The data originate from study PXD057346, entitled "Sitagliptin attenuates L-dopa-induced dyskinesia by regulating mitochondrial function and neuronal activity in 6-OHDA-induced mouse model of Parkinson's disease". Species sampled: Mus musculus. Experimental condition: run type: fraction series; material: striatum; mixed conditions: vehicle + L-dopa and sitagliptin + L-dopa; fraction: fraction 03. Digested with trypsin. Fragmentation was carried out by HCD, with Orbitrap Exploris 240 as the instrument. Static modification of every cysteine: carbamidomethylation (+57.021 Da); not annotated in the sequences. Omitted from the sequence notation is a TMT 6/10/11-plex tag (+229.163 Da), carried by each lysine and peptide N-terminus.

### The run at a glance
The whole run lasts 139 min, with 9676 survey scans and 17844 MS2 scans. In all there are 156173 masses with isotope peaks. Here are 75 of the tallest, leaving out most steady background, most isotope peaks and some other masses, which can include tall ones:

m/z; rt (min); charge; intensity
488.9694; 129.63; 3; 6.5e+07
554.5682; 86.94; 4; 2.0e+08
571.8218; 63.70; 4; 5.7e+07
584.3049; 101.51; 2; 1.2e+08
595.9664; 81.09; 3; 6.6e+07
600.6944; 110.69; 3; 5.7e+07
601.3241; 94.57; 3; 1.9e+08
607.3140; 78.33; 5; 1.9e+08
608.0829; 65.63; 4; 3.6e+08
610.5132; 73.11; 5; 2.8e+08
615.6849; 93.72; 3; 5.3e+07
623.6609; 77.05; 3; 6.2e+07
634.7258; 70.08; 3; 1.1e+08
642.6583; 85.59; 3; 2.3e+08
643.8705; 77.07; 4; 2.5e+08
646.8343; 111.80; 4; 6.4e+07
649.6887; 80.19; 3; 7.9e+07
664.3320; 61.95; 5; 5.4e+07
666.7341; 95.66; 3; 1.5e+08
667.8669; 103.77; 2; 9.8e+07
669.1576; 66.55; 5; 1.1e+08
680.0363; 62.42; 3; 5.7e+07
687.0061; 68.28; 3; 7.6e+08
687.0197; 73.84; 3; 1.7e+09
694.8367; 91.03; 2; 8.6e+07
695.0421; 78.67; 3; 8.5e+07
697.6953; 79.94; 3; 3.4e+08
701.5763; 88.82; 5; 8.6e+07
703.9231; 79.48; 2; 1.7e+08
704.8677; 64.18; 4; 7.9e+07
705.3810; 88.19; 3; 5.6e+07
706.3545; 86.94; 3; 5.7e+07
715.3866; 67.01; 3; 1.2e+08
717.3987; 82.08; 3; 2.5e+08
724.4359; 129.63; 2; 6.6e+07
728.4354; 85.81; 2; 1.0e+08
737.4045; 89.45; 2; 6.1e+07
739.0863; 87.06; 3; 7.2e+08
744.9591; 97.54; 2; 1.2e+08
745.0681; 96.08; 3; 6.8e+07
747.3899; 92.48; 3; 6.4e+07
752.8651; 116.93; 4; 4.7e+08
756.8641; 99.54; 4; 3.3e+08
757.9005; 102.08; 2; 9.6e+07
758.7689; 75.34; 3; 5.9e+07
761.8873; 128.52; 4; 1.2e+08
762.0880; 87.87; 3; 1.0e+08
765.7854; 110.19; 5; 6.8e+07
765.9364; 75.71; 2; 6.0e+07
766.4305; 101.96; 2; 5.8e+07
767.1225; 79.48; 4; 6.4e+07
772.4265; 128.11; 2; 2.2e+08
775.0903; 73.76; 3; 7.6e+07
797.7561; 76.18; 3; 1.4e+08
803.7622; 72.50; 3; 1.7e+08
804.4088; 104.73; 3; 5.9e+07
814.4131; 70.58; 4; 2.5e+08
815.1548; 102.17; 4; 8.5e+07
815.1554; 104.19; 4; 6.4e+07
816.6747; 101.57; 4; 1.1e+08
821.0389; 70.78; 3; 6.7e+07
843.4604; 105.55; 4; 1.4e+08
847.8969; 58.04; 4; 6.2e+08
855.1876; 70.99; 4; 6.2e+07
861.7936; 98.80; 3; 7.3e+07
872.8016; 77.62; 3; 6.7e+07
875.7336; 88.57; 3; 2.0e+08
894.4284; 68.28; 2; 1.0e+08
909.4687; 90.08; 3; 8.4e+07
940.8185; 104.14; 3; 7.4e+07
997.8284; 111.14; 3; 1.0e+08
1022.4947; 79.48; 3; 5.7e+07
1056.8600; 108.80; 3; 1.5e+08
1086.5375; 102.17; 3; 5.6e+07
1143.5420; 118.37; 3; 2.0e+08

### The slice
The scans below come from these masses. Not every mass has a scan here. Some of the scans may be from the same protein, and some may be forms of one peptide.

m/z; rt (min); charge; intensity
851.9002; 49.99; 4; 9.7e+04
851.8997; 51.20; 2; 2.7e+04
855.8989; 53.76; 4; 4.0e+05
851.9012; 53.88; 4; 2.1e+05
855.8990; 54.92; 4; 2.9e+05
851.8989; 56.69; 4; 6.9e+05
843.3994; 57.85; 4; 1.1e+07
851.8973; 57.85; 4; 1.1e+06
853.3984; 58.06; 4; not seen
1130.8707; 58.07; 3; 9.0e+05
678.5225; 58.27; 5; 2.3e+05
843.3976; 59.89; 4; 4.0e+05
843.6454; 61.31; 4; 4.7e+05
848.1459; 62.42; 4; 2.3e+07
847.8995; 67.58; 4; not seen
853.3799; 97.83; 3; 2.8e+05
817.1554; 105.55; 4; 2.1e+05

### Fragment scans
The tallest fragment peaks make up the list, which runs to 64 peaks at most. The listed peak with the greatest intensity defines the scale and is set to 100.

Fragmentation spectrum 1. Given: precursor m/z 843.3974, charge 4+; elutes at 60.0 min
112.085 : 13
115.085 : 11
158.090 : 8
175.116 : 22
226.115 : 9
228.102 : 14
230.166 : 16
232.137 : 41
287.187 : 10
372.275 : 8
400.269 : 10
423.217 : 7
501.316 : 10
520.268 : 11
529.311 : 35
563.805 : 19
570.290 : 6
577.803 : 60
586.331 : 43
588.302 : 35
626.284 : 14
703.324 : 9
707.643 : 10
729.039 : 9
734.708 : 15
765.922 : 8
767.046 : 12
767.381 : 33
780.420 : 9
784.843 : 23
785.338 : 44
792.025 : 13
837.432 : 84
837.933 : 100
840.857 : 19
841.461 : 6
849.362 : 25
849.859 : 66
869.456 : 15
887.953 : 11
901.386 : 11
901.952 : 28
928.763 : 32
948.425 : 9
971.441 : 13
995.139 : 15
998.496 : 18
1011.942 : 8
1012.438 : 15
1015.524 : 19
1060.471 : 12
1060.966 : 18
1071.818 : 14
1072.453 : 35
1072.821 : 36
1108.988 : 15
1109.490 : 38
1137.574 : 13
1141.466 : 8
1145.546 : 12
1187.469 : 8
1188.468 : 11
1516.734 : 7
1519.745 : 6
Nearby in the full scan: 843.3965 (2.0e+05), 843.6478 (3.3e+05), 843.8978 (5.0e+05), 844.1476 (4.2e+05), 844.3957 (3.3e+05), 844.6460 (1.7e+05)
Plausible peptides:
1) GLEGPWERPPPLDEPQRDGNS(-h2o)EDQVEGR (65%)
2) GLEGPWERPPPLDEPQRDGNSE(-h2o)DQVEGR (20%)
Source protein: Protein phosphatase 1 regulatory subunit 1B (Ppp1r1b, Q60829)
Labelled peaks under the best match: 837.933 = b13++ isotope, 837.432 = b13++, 577.803 = b8++, 586.331 = b4, 232.137 = y2, 1109.490 = y20++ isotope, 1072.453 = y10, 529.311 = b3, 588.302 = y5, 767.381 = b18+++ isotope, 901.952 = b14++, 849.362 = y15++, 784.843 = y14++, 175.116 = y1, 840.857 = y15-NH3++, 1060.966 = y19++ isotope, 998.496 = b7, 230.166 = whole tag, 1012.438 = y18++ isotope, 1108.988 = y20++, 869.456 = b6, 112.085 = Imm-R-NH3, 1137.574 = b8-NH3, 767.046 = b18+++, 1060.471 = y19++, 520.268 = int PPPLD, 901.386 = y8, 400.269 = b2, 287.187 = b1, 501.316 = a3, 703.324 = y6, 226.115 = int PQ, 372.275 = a2, 158.090 = y1-NH3, 1011.942 = y18++, 1187.469 = y11, 423.217 = int PPLD, 570.290 = y5-H2O, 841.461 = a6

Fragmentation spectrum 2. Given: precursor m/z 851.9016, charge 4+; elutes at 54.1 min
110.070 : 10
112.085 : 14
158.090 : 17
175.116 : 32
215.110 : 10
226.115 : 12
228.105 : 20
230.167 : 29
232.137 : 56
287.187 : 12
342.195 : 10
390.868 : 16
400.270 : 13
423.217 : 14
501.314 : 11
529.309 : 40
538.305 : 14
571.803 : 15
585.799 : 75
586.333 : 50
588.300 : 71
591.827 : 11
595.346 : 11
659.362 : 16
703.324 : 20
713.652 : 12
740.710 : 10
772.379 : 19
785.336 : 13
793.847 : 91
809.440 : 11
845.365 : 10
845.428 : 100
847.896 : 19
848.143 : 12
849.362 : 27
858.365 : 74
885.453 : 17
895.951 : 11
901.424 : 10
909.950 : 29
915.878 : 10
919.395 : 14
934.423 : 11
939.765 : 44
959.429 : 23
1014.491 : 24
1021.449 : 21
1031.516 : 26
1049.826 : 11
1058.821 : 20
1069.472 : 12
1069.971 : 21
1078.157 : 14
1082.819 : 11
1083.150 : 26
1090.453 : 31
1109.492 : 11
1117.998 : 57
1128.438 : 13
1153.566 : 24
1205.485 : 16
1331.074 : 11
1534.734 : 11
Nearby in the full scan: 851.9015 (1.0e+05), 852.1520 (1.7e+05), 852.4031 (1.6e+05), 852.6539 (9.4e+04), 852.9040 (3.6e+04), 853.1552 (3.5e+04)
Plausible peptides:
1) GLEGPW(ox)ERPPPLDEPQRDGNSEDQVEGR (75%)
Source protein: Protein phosphatase 1 regulatory subunit 1B (Ppp1r1b, Q60829), if the peptide is right
Labelled peaks: 845.428 = b13++, 793.847 = y14++, 585.799 = b8++, 858.365 = y15++, 588.300 = y5, 1117.998 = y20++, 232.137 = y2, 586.333 = b4, 939.765 = b23+++, 529.309 = b3, 175.116 = y1, 1090.453 = y10, 909.950 = b14++, 230.167 = whole tag, 849.362 = y15-H2O++, 1153.566 = b8-NH3, 1014.491 = b7, 959.429 = y25+++, 1069.971 = y19++ isotope, 703.324 = y6, 772.379 = b18+++, 158.090 = y1-NH3, 885.453 = b6, 1205.485 = y11, 423.217 = int PPLD, 919.395 = y8, 112.085 = Imm-R-NH3, 400.270 = b2, 785.336 = y14-NH3++, 1069.472 = y19++, 226.115 = int PQ, 287.187 = b1, 501.314 = a3, 1109.492 = y20-NH3++, 901.424 = b22+++, 915.878 = y16++, 215.110 = y2-NH3

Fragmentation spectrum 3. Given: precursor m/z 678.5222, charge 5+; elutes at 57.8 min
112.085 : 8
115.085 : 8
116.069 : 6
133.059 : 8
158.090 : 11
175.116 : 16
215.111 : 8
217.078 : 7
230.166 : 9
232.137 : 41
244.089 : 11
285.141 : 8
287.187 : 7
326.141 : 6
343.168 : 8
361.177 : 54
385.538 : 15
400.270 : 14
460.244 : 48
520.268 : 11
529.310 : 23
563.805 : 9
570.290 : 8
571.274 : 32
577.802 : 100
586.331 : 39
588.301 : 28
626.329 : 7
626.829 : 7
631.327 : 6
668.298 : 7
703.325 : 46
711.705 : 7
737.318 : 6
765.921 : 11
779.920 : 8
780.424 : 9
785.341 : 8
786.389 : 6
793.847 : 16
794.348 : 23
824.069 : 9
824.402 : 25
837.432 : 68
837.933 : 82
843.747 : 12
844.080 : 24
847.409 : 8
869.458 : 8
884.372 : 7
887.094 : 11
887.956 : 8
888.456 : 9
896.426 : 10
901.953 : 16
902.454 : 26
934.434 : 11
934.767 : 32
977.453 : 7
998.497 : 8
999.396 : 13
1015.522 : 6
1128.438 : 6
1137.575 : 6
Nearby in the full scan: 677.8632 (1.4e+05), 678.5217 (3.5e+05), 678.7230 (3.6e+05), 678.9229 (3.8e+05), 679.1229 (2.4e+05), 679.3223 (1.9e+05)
Plausible peptides:
1) GLEGPWERPPPLDEPQRDGNSEDQVEGR (99%)
Source protein: Protein phosphatase 1 regulatory subunit 1B (Ppp1r1b, Q60829)
Labelled peaks: 577.802 = b8++, 837.933 = b13++ isotope, 837.432 = b13++, 361.177 = y3, 460.244 = y4, 703.325 = y6, 232.137 = y2, 586.331 = b4, 934.767 = b23+++ isotope, 571.274 = y5-NH3, 588.301 = y5, 902.454 = b14++ isotope, 824.402 = b20+++ isotope, 529.310 = b3, 794.348 = y14++ isotope, 793.847 = y14++, 901.953 = b14++, 175.116 = y1, 400.270 = b2, 934.434 = b23+++, 520.268 = int PPPLD, 244.089 = int DQ, 158.090 = y1-NH3, 230.166 = whole tag, 780.424 = b12++ isotope, 824.069 = b20+++, 998.497 = b7, 869.458 = b6, 779.920 = b12++, 215.111 = y2-NH3, 570.290 = y5-H2O, 343.168 = y3-H2O, 785.341 = y14-NH3++, 112.085 = Imm-R-NH3, 626.829 = b9++ isotope, 626.329 = b9++, 217.078 = int SE, 287.187 = b1, 668.298 = int PQRDGN, 1137.575 = b8-NH3

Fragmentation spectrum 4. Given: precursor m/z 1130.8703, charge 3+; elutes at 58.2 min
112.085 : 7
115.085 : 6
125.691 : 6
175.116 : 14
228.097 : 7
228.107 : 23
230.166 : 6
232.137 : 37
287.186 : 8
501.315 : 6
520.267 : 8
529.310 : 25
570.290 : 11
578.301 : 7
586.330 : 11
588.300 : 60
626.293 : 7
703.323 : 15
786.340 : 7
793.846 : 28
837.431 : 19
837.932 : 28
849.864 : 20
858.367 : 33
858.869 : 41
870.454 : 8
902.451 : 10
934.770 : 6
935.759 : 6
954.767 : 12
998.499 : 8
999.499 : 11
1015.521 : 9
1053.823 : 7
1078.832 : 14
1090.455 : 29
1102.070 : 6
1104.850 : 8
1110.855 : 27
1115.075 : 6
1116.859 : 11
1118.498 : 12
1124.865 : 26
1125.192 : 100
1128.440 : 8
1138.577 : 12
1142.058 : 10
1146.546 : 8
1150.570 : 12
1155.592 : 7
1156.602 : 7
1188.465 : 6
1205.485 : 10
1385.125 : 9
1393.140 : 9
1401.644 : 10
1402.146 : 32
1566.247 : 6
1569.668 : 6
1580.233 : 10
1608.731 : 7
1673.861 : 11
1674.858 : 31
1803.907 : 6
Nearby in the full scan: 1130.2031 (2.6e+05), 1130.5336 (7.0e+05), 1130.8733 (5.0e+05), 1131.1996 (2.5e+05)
Plausible peptides:
1) GLEGPWERPPPLDEPQRDGNSEDQVEGR via the M+2 peak (90%)
Source protein: Protein phosphatase 1 regulatory subunit 1B (Ppp1r1b, Q60829)
Labelled peaks: 588.300 = y5, 858.869 = y15++ isotope, 232.137 = y2, 858.367 = y15++, 1402.146 = y24++, 1674.858 = b13 isotope, 1090.455 = y10, 837.932 = b13++ isotope, 793.846 = y14++, 529.310 = b3, 849.864 = y15-NH3++, 837.431 = b13++, 703.323 = y6, 175.116 = y1, 1673.861 = b13, 570.290 = y5-H2O, 586.330 = b4, 999.499 = b7 isotope, 1205.485 = y11, 1393.140 = y24-H2O++, 998.499 = b7, 287.186 = b1, 520.267 = int PPPLD, 112.085 = Imm-R-NH3, 1188.465 = y11-NH3, 230.166 = whole tag, 501.315 = a3, 1569.668 = y14-NH3

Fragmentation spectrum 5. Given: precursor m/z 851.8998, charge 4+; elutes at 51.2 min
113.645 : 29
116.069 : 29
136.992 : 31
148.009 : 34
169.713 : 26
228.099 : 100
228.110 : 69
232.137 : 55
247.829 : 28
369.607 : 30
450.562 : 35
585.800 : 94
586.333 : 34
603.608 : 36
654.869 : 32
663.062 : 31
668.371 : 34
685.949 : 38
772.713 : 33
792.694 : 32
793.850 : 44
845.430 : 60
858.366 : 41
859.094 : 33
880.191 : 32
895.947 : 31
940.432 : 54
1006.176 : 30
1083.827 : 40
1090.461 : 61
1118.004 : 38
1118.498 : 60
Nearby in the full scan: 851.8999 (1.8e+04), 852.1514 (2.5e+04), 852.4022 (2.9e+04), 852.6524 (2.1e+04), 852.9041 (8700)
Plausible peptides:
1) GLEGPW(ox)ERPPPLDEPQRDGNSEDQVEGR (35%)
Source protein: Protein phosphatase 1 regulatory subunit 1B (Ppp1r1b, Q60829), if the peptide is right
Labelled peaks: 585.800 = b8++, 1090.461 = y10, 845.430 = b13++, 1118.498 = y20++ isotope, 232.137 = y2, 940.432 = y24+++, 793.850 = y14++, 858.366 = y15++, 1118.004 = y20++, 586.333 = b4

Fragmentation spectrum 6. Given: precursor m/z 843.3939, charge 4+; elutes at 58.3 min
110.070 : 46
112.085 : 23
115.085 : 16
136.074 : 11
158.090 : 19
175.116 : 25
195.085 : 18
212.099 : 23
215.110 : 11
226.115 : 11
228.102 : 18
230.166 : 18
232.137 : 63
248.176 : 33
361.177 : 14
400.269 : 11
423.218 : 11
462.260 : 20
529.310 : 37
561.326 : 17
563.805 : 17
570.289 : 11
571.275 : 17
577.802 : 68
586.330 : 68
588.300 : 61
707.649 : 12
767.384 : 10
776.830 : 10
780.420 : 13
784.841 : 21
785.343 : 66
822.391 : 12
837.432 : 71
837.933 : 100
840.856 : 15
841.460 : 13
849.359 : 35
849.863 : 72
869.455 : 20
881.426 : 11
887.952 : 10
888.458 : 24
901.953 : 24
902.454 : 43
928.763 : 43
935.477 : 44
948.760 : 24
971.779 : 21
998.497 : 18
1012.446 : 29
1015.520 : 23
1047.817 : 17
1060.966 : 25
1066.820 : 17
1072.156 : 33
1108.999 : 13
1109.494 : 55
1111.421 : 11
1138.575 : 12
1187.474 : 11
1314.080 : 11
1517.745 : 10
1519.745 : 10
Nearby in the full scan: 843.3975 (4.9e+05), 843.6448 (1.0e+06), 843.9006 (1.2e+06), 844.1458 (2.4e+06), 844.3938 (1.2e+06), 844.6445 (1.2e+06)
Plausible peptides:
1) GLEGPWERPPPLDEPQRDGNS(-h2o)EDQVEGR (15%)
2) GLEGPWERPPPLDEPQRD(-h2o)GNSEDQVEGR (10%)
3) GLEGPWERPPPLDEPQRDGNSED(-h2o)QVEGR (10%)
Source protein: Protein phosphatase 1 regulatory subunit 1B (Ppp1r1b, Q60829), if the peptide is right
Labelled peaks under the best match: 837.933 = b13++ isotope, 837.432 = b13++, 586.330 = b4, 577.802 = b8++, 232.137 = y2, 588.300 = y5, 902.454 = b14++ isotope, 529.310 = b3, 849.359 = y15++, 175.116 = y1, 901.953 = b14++, 112.085 = Imm-R-NH3, 784.841 = y14++, 869.455 = b6, 158.090 = y1-NH3, 230.166 = whole tag, 998.497 = b7, 571.275 = y5-NH3, 840.856 = y15-NH3++, 361.177 = y3, 841.460 = a6, 1108.999 = y20++, 400.269 = b2, 423.218 = int PPLD, 215.110 = y2-NH3, 570.289 = y5-H2O, 1187.474 = y11

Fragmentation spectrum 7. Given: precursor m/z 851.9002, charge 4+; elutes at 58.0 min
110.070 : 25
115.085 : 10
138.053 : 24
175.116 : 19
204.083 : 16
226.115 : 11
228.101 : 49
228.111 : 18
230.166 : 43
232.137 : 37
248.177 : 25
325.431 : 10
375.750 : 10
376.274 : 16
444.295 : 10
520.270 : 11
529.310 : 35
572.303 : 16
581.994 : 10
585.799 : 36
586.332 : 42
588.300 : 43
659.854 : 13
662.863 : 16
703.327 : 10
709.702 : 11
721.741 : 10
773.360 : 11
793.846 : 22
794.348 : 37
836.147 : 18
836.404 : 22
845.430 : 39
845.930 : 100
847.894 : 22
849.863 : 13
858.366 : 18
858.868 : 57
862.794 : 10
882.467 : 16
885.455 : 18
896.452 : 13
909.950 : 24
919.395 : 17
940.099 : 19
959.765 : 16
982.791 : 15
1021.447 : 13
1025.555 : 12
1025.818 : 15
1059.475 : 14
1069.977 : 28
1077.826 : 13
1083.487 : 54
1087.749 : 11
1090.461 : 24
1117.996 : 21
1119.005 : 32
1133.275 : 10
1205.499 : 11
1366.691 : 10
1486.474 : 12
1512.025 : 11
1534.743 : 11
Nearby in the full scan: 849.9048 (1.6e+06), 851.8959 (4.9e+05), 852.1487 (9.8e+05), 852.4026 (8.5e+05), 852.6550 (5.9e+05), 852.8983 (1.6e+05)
Plausible peptides:
1) GLEGPW(ox)ERPPPLDEPQRDGNSEDQVEGR (35%)
Source protein: Protein phosphatase 1 regulatory subunit 1B (Ppp1r1b, Q60829), if the peptide is right
Labelled peaks: 588.300 = y5, 230.166 = whole tag, 586.332 = b4, 845.430 = b13++, 794.348 = y14++ isotope, 232.137 = y2, 585.799 = b8++, 529.310 = b3, 1090.461 = y10, 909.950 = b14++, 793.846 = y14++, 1117.996 = y20++, 175.116 = y1, 858.366 = y15++, 885.455 = b6, 919.395 = y8, 849.863 = y15-NH3++, 520.270 = int PPPLD, 703.327 = y6

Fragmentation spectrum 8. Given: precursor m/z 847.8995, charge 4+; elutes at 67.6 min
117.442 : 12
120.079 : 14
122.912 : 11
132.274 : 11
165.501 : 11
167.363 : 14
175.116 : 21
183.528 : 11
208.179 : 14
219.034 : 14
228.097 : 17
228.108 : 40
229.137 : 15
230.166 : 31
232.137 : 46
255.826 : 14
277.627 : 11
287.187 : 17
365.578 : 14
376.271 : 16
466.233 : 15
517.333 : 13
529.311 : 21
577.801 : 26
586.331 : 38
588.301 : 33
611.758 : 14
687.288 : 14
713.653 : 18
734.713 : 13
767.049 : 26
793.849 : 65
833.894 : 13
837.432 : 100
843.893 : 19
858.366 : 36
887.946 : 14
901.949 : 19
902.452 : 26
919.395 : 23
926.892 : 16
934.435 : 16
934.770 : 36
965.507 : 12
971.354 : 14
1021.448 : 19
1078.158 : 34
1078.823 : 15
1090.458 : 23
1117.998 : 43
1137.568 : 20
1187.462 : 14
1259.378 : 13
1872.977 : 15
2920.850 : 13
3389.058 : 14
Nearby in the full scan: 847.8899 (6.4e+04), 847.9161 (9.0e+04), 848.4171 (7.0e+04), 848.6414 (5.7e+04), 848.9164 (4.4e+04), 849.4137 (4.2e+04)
Same neutral mass as scan 3, in a different charge state, but 10 min later. Recurring here: that scan's b8++, b13++, b14++, b23+++, y1, y2, y5 and y14++.
Plausible peptides:
1) GLEGPWERPPPLDEPQRDGNSEDQVEGR (90%)
Source protein: Protein phosphatase 1 regulatory subunit 1B (Ppp1r1b, Q60829)
Labelled peaks: 837.432 = b13++, 793.849 = y14++, 232.137 = y2, 1117.998 = y20++, 586.331 = b4, 934.770 = b23+++ isotope, 858.366 = y15++, 588.301 = y5, 230.166 = whole tag, 767.049 = b18+++, 902.452 = b14++ isotope, 577.801 = b8++, 1090.458 = y10, 919.395 = y8, 529.311 = b3, 175.116 = y1, 1137.568 = b8-NH3, 901.949 = b14++, 287.187 = b1, 934.435 = b23+++, 1187.462 = y11-H2O

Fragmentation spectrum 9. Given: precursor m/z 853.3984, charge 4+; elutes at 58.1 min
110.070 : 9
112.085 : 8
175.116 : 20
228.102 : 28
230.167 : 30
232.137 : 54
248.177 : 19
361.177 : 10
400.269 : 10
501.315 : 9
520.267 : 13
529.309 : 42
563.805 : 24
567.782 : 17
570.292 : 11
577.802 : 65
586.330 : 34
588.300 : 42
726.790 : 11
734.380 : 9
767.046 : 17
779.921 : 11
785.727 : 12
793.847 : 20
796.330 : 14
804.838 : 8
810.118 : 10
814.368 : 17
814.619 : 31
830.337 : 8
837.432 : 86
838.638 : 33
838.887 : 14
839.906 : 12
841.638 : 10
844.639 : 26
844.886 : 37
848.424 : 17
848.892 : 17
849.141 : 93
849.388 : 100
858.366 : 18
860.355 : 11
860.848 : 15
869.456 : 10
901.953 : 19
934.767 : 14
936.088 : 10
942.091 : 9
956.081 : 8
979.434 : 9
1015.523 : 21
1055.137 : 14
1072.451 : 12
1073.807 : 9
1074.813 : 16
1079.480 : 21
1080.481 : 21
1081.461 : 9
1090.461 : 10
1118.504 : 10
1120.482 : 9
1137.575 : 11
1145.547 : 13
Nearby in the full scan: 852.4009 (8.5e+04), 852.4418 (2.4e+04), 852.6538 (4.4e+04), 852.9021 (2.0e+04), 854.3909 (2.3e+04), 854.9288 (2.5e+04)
Against scan 3, this peptide measures about 21.99 Da heavier. Shared peaks include that scan's b6, b8++, b12++, y1, y2, y3, y5 and y14++. Shifted by that mass, divided by the ion's charge: that scan's b13++ to 848.424.
Plausible peptides:
1) GLEGPWERPPPLDEPQRDGNSEDQVEGR and a sodium ion in place of a proton (+21.982 Da), position not fixed by the fragments (90%)
Source protein: Protein phosphatase 1 regulatory subunit 1B (Ppp1r1b, Q60829)
Labelled peaks: 849.388 = parent-NH3++++ isotope, 849.141 = parent-NH3++++, 577.802 = b8++, 232.137 = y2, 588.300 = y5, 529.309 = b3, 586.330 = b4, 230.167 = whole tag, 1079.480 = b27+++, 175.116 = y1, 793.847 = y14++, 858.366 = y15++, 848.892 = parent-H2O++++, 848.424 = b13++, 1072.451 = y10-H2O, 839.906 = b13-NH3++, 779.921 = b12++, 1137.575 = b8-NH3, 570.292 = y5-H2O, 1090.461 = y10, 869.456 = b6, 361.177 = y3, 400.269 = b2, 501.315 = a3, 1120.482 = y20-NH3++, 112.085 = Imm-R-NH3

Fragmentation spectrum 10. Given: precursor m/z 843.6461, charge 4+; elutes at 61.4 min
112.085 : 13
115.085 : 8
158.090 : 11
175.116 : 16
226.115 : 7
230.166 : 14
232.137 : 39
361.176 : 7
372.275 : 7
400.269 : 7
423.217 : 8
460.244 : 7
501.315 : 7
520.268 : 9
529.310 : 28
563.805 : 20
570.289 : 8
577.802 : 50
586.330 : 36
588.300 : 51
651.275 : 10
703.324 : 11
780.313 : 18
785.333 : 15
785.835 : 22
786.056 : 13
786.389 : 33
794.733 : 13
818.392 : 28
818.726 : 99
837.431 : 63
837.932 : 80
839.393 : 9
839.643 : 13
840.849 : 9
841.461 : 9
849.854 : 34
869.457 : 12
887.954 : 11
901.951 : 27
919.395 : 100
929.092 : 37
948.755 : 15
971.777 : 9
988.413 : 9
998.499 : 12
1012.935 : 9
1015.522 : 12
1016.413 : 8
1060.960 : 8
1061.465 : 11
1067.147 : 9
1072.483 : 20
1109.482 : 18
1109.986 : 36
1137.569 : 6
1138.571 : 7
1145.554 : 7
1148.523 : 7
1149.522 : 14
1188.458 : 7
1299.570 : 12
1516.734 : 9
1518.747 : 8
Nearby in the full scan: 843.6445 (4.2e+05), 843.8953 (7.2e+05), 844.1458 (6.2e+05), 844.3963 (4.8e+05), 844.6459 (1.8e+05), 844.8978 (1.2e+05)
Compared with scan 8, the neutral mass is about 17.01 Da lighter. The peaks in common include scan 8's b4, b8++, b13++, b14++, y1, y2, y5 and y8. Moved by the same mass, divided by the ion's charge: that scan's y14++ to 785.333, y15++ to 849.854, y20++ to 1109.482.
Plausible peptides:
1) GLEGPWERPPPLDEPQRDGN(-nh3)SEDQVEGR (80%)
2) GLEGPWERPPPLDEPQ(-nh3)RDGNSEDQVEGR (5%)
Source protein: Protein phosphatase 1 regulatory subunit 1B (Ppp1r1b, Q60829)
Labelled peaks under the best match: 919.395 = y8, 837.932 = b13++ isotope, 837.431 = b13++, 588.300 = y5, 577.802 = b8++, 232.137 = y2, 586.330 = b4, 1109.986 = y20++ isotope, 849.854 = y15++, 786.389 = b19+++ isotope, 529.310 = b3, 818.392 = b20+++, 901.951 = b14++, 785.835 = y14++ isotope, 1109.482 = y20++, 175.116 = y1, 785.333 = y14++, 230.166 = whole tag, 786.056 = b19+++, 839.643 = parent-NH3++++ isotope, 112.085 = Imm-R-NH3, 869.457 = b6, 998.499 = b7, 703.324 = y6, 1061.465 = y19++ isotope, 158.090 = y1-NH3, 651.275 = int PQRDGN(-nh3), 839.393 = parent-NH3++++, 841.461 = a6, 840.849 = y15-H2O++, 520.268 = int PPPLD, 570.289 = y5-H2O, 1016.413 = y9, 1060.960 = y19++, 423.217 = int PPLD, 226.115 = int PQ, 501.315 = a3, 361.176 = y3, 1188.458 = y11, 460.244 = y4, 1138.571 = b8-NH3 isotope, 400.269 = b2, 372.275 = a2, 1137.569 = b8-NH3

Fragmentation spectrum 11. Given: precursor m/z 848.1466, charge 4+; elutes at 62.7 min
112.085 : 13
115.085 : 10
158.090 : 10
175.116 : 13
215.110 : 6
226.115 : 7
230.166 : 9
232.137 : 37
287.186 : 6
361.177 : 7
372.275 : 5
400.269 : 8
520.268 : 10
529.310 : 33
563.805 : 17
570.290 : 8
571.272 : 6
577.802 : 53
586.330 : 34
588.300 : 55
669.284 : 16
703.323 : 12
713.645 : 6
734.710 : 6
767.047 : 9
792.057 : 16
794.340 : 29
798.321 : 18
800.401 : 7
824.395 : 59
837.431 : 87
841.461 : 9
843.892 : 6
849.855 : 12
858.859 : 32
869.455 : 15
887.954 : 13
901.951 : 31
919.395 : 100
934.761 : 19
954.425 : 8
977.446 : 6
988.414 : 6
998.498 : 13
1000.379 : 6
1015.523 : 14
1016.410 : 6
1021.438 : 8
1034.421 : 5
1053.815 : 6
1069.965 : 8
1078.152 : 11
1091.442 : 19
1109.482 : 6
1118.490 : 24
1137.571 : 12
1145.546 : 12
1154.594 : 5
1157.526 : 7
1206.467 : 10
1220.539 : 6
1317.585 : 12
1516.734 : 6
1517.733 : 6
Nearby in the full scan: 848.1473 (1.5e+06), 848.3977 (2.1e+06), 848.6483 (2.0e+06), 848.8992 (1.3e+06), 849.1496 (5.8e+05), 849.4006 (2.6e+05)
Against scan 3, this peptide measures about 0.98 Da heavier. Recurring here: scan 3's b8++, b13++, b14++, y1, y2, y3, y5 and y6. Moved by the same mass, divided by the ion's charge: that scan's b20+++ to 824.395, b23+++ to 934.761, y14++ to 794.340.
Plausible peptides:
1) GLEGPWERPPPLDEPQRDGN(deam)SEDQVEGR (99%)
Source protein: Protein phosphatase 1 regulatory subunit 1B (Ppp1r1b, Q60829)
Labelled peaks: 919.395 = y8, 837.431 = b13++, 824.395 = b20+++, 588.300 = y5, 577.802 = b8++, 232.137 = y2, 586.330 = b4, 529.310 = b3, 858.859 = y15++, 901.951 = b14++, 794.340 = y14++, 1118.490 = y20++, 934.761 = b23+++, 1091.442 = y10, 669.284 = int PQRDGN(deam), 869.455 = b6, 998.498 = b7, 175.116 = y1, 112.085 = Imm-R-NH3, 1137.571 = b8-NH3, 703.323 = y6, 849.855 = y15-H2O++, 520.268 = int PPPLD, 1206.467 = y11, 158.090 = y1-NH3, 767.047 = b18+++, 230.166 = whole tag, 841.461 = a6, 954.425 = y25+++, 1021.438 = y18++, 400.269 = b2, 1069.965 = y19++, 570.290 = y5-H2O, 226.115 = int PQ, 361.177 = y3, 287.186 = b1, 215.110 = y2-NH3, 571.272 = y5-NH3, 1016.410 = y9-H2O, 713.645 = y19+++, 1109.482 = y20-H2O++, 843.892 = parent-NH3++++, 977.446 = b24+++, 372.275 = a2, 1154.594 = b8, 1034.421 = y9

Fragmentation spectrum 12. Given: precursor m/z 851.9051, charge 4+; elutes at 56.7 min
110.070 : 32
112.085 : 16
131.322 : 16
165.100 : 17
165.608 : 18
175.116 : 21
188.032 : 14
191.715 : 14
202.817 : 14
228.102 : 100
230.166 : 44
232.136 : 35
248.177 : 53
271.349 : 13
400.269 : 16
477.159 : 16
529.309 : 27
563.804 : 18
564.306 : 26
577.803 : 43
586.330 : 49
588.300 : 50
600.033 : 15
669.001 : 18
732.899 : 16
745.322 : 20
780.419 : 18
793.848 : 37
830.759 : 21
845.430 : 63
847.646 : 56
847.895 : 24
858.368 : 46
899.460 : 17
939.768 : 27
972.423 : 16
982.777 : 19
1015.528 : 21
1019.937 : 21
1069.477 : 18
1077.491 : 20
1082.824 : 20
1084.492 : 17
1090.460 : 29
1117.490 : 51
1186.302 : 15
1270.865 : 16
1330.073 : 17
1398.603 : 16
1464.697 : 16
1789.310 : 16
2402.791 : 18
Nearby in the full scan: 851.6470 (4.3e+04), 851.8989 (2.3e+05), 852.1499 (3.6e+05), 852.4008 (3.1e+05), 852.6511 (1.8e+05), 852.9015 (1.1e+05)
Plausible peptides:
1) GLEGPWERP(ox)PPLDEPQRDGNSEDQVEGR (20%)
2) GLEGPW(ox)ERPPPLDEPQRDGNSEDQVEGR (5%)
3) GLEGPWERPP(ox)PLDEPQRDGNSEDQVEGR (5%)
4) GLEGPWERPPP(ox)LDEPQRDGNSEDQVEGR (5%)
Source protein: Protein phosphatase 1 regulatory subunit 1B (Ppp1r1b, Q60829), if the peptide is right
Labelled peaks under the best match: 845.430 = b13++, 847.646 = parent-NH3++++, 1117.490 = y20-NH3++, 588.300 = y5, 586.330 = b4, 858.368 = y15++, 230.166 = whole tag, 577.803 = b8++, 793.848 = y14++, 232.136 = y2, 1090.460 = y10, 939.768 = b23+++, 529.309 = b3, 847.895 = parent-NH3++++ isotope, 175.116 = y1, 1077.491 = b27+++, 745.322 = y13++, 1069.477 = y19++, 400.269 = b2, 972.423 = y17++, 112.085 = Imm-R-NH3

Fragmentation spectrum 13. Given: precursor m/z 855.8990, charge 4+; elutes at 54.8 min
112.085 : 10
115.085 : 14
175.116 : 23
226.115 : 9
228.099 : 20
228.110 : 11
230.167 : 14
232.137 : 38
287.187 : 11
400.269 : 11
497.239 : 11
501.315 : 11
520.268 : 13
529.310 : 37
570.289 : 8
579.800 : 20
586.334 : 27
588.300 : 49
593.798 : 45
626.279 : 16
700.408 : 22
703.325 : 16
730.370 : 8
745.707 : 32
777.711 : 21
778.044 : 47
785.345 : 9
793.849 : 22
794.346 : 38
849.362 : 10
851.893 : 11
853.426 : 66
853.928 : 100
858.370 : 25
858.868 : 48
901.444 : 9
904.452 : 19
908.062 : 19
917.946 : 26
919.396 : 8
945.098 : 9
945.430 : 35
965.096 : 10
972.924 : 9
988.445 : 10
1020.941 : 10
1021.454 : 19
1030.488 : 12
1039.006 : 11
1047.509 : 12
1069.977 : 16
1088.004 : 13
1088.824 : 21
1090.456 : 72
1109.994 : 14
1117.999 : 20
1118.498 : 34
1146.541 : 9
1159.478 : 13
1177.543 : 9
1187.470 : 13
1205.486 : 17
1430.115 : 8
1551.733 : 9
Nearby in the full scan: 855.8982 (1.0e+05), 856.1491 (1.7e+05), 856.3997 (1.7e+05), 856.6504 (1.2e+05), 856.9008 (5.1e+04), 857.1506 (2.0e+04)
Against scan 3, the neutral mass is about 31.99 Da heavier. Shared peaks include that scan's b2, b3, b4, y1, y2, y5, y6 and y14++. Shifted by that mass, divided by the ion's charge: that scan's b6 to 901.444, b7 to 1030.488, b8++ to 593.798, b13++ to 853.426, b14++ to 917.946.
Plausible peptides:
1) GLEGPW(diox)ERPPPLDEPQRDGNSEDQVEGR (85%)
Source protein: Protein phosphatase 1 regulatory subunit 1B (Ppp1r1b, Q60829)
Labelled peaks: 853.928 = b13++ isotope, 1090.456 = y10, 853.426 = b13++, 588.300 = y5, 858.868 = y15++ isotope, 778.044 = b18+++ isotope, 593.798 = b8++, 232.137 = y2, 794.346 = y14++ isotope, 529.310 = b3, 1118.498 = y20++ isotope, 586.334 = b4, 917.946 = b14++, 858.370 = y15++, 175.116 = y1, 793.849 = y14++, 777.711 = b18+++, 1117.999 = y20++, 1205.486 = y11, 703.325 = y6, 230.167 = whole tag, 520.268 = int PPPLD, 1187.470 = y11-H2O, 1030.488 = b7, 400.269 = b2, 287.187 = b1, 501.315 = a3, 497.239 = int PQRD, 849.362 = y15-H2O++, 112.085 = Imm-R-NH3, 1020.941 = y18++, 901.444 = b6, 945.098 = b23+++, 226.115 = int PQ, 570.289 = y5-H2O, 919.396 = y8, 730.370 = b11-H2O++

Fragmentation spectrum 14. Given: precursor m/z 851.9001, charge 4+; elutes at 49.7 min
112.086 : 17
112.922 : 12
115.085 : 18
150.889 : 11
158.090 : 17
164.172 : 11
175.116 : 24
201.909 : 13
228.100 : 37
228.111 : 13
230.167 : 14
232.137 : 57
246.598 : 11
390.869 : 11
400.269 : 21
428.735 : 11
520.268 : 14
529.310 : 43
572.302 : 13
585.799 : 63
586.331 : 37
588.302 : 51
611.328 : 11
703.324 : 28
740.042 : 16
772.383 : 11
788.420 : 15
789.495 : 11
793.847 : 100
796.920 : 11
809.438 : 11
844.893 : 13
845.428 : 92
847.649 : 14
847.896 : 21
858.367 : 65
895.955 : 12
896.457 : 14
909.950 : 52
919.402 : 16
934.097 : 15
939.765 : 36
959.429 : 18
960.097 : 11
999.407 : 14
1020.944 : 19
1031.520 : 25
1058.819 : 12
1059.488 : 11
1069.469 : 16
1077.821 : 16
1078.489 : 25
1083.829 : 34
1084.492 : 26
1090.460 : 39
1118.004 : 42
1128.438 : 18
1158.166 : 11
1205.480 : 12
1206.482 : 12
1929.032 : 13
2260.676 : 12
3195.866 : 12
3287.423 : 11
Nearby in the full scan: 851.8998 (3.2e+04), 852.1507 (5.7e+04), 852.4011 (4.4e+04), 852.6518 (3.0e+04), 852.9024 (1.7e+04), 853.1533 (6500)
Compared with scan 3, this peptide measures about 16.00 Da heavier. Recurring here: scan 3's b2, b3, b4, y1, y2, y5, y6 and y14++. Moved by the same mass, divided by the ion's charge: scan 3's b8++ to 585.799, b13++ to 845.428, b14++ to 909.950, b23+++ to 939.765.
Plausible peptides:
1) GLEGPW(ox)ERPPPLDEPQRDGNSEDQVEGR (65%)
2) GLEGP(ox)WERPPPLDEPQRDGNSEDQVEGR (5%)
Source protein: Protein phosphatase 1 regulatory subunit 1B (Ppp1r1b, Q60829), if the peptide is right
Labelled peaks under the best match: 793.847 = y14++, 845.428 = b13++, 858.367 = y15++, 585.799 = b8++, 232.137 = y2, 909.950 = b14++, 588.302 = y5, 529.310 = b3, 1118.004 = y20++, 1090.460 = y10, 586.331 = b4, 939.765 = b23+++, 703.324 = y6, 175.116 = y1, 847.896 = parent-NH3++++ isotope, 400.269 = b2, 1020.944 = y18++, 959.429 = y25+++, 112.086 = Imm-R-NH3, 158.090 = y1-NH3, 1069.469 = y19++, 919.402 = y8, 847.649 = parent-NH3++++, 230.167 = whole tag, 520.268 = int PPPLD, 1206.482 = y11 isotope, 1205.480 = y11, 772.383 = b18+++

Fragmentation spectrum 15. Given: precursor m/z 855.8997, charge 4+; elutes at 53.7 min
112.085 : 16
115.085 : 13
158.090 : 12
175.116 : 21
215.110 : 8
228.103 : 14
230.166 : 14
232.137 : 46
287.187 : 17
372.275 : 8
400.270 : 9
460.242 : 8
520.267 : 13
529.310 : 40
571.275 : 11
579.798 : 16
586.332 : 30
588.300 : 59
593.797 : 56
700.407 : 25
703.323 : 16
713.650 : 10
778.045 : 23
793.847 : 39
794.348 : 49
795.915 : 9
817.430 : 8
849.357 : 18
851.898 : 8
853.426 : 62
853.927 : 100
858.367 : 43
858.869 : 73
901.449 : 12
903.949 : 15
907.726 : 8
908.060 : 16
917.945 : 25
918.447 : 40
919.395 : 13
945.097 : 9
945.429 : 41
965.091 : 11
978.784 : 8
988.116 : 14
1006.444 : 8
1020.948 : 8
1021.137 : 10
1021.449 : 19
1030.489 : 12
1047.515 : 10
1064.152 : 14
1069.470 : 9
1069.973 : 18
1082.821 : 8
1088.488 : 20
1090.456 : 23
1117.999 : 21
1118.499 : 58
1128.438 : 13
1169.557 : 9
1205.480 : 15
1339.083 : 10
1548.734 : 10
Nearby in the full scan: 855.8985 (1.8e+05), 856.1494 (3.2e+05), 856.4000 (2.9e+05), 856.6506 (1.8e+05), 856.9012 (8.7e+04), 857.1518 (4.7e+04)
The same precursor as scan 13. The peaks in common include that scan's y6, y8, y10, y11, y14++, y15++, y18++ and y20++.
Plausible peptides:
1) GLEGPW(diox)ERPPPLDEPQRDGNSEDQVEGR (90%)
Source protein: Protein phosphatase 1 regulatory subunit 1B (Ppp1r1b, Q60829)
Labelled peaks: 853.927 = b13++ isotope, 858.869 = y15++ isotope, 853.426 = b13++, 588.300 = y5, 593.797 = b8++, 794.348 = y14++ isotope, 232.137 = y2, 858.367 = y15++, 529.310 = b3, 918.447 = b14++ isotope, 793.847 = y14++, 586.332 = b4, 917.945 = b14++, 1090.456 = y10, 175.116 = y1, 1117.999 = y20++, 1021.449 = y18++ isotope, 849.357 = y15-H2O++, 1069.973 = y19++ isotope, 287.187 = b1, 112.085 = Imm-R-NH3, 703.323 = y6, 1205.480 = y11, 230.166 = whole tag, 520.267 = int PPPLD, 919.395 = y8, 901.449 = b6, 158.090 = y1-NH3, 1030.489 = b7, 571.275 = y5-NH3, 400.270 = b2, 1169.557 = b8-NH3, 795.915 = b12++, 945.097 = b23+++, 1069.470 = y19++, 372.275 = a2, 215.110 = y2-NH3, 1020.948 = y18++, 460.242 = y4, 1082.821 = b27+++

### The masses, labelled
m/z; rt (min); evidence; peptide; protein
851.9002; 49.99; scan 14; GLEGPW(ox)ERPPPLDEPQRDGNSEDQVEGR (uncertain); Ppp1r1b, if the peptide is right
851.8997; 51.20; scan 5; GLEGPW(ox)ERPPPLDEPQRDGNSEDQVEGR (only a guess); Ppp1r1b, if the peptide is right
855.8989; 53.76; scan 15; GLEGPW(diox)ERPPPLDEPQRDGNSEDQVEGR; Ppp1r1b
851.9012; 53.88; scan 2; GLEGPW(ox)ERPPPLDEPQRDGNSEDQVEGR (uncertain); Ppp1r1b, if the peptide is right
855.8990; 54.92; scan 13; GLEGPW(diox)ERPPPLDEPQRDGNSEDQVEGR; Ppp1r1b
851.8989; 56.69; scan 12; GLEGPWERP(ox)PPLDEPQRDGNSEDQVEGR (only a guess); Ppp1r1b, if the peptide is right
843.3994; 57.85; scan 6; GLEGPWERPPPLDEPQRDGNS(-h2o)EDQVEGR (only a guess); Ppp1r1b, if the peptide is right
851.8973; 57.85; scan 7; GLEGPW(ox)ERPPPLDEPQRDGNSEDQVEGR (only a guess); Ppp1r1b, if the peptide is right
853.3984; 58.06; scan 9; GLEGPWERPPPLDEPQRDGNSEDQVEGR plus a sodium ion in place of a proton (+21.982 Da), site not determined; Ppp1r1b
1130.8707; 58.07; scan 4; GLEGPWERPPPLDEPQRDGNSEDQVEGR via the M+2 peak; Ppp1r1b
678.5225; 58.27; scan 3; GLEGPWERPPPLDEPQRDGNSEDQVEGR; Ppp1r1b
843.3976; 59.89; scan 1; GLEGPWERPPPLDEPQRDGNS(-h2o)EDQVEGR (site uncertain); Ppp1r1b
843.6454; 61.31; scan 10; GLEGPWERPPPLDEPQRDGN(-nh3)SEDQVEGR (site uncertain); Ppp1r1b
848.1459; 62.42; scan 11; GLEGPWERPPPLDEPQRDGN(deam)SEDQVEGR; Ppp1r1b
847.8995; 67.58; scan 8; GLEGPWERPPPLDEPQRDGNSEDQVEGR; Ppp1r1b
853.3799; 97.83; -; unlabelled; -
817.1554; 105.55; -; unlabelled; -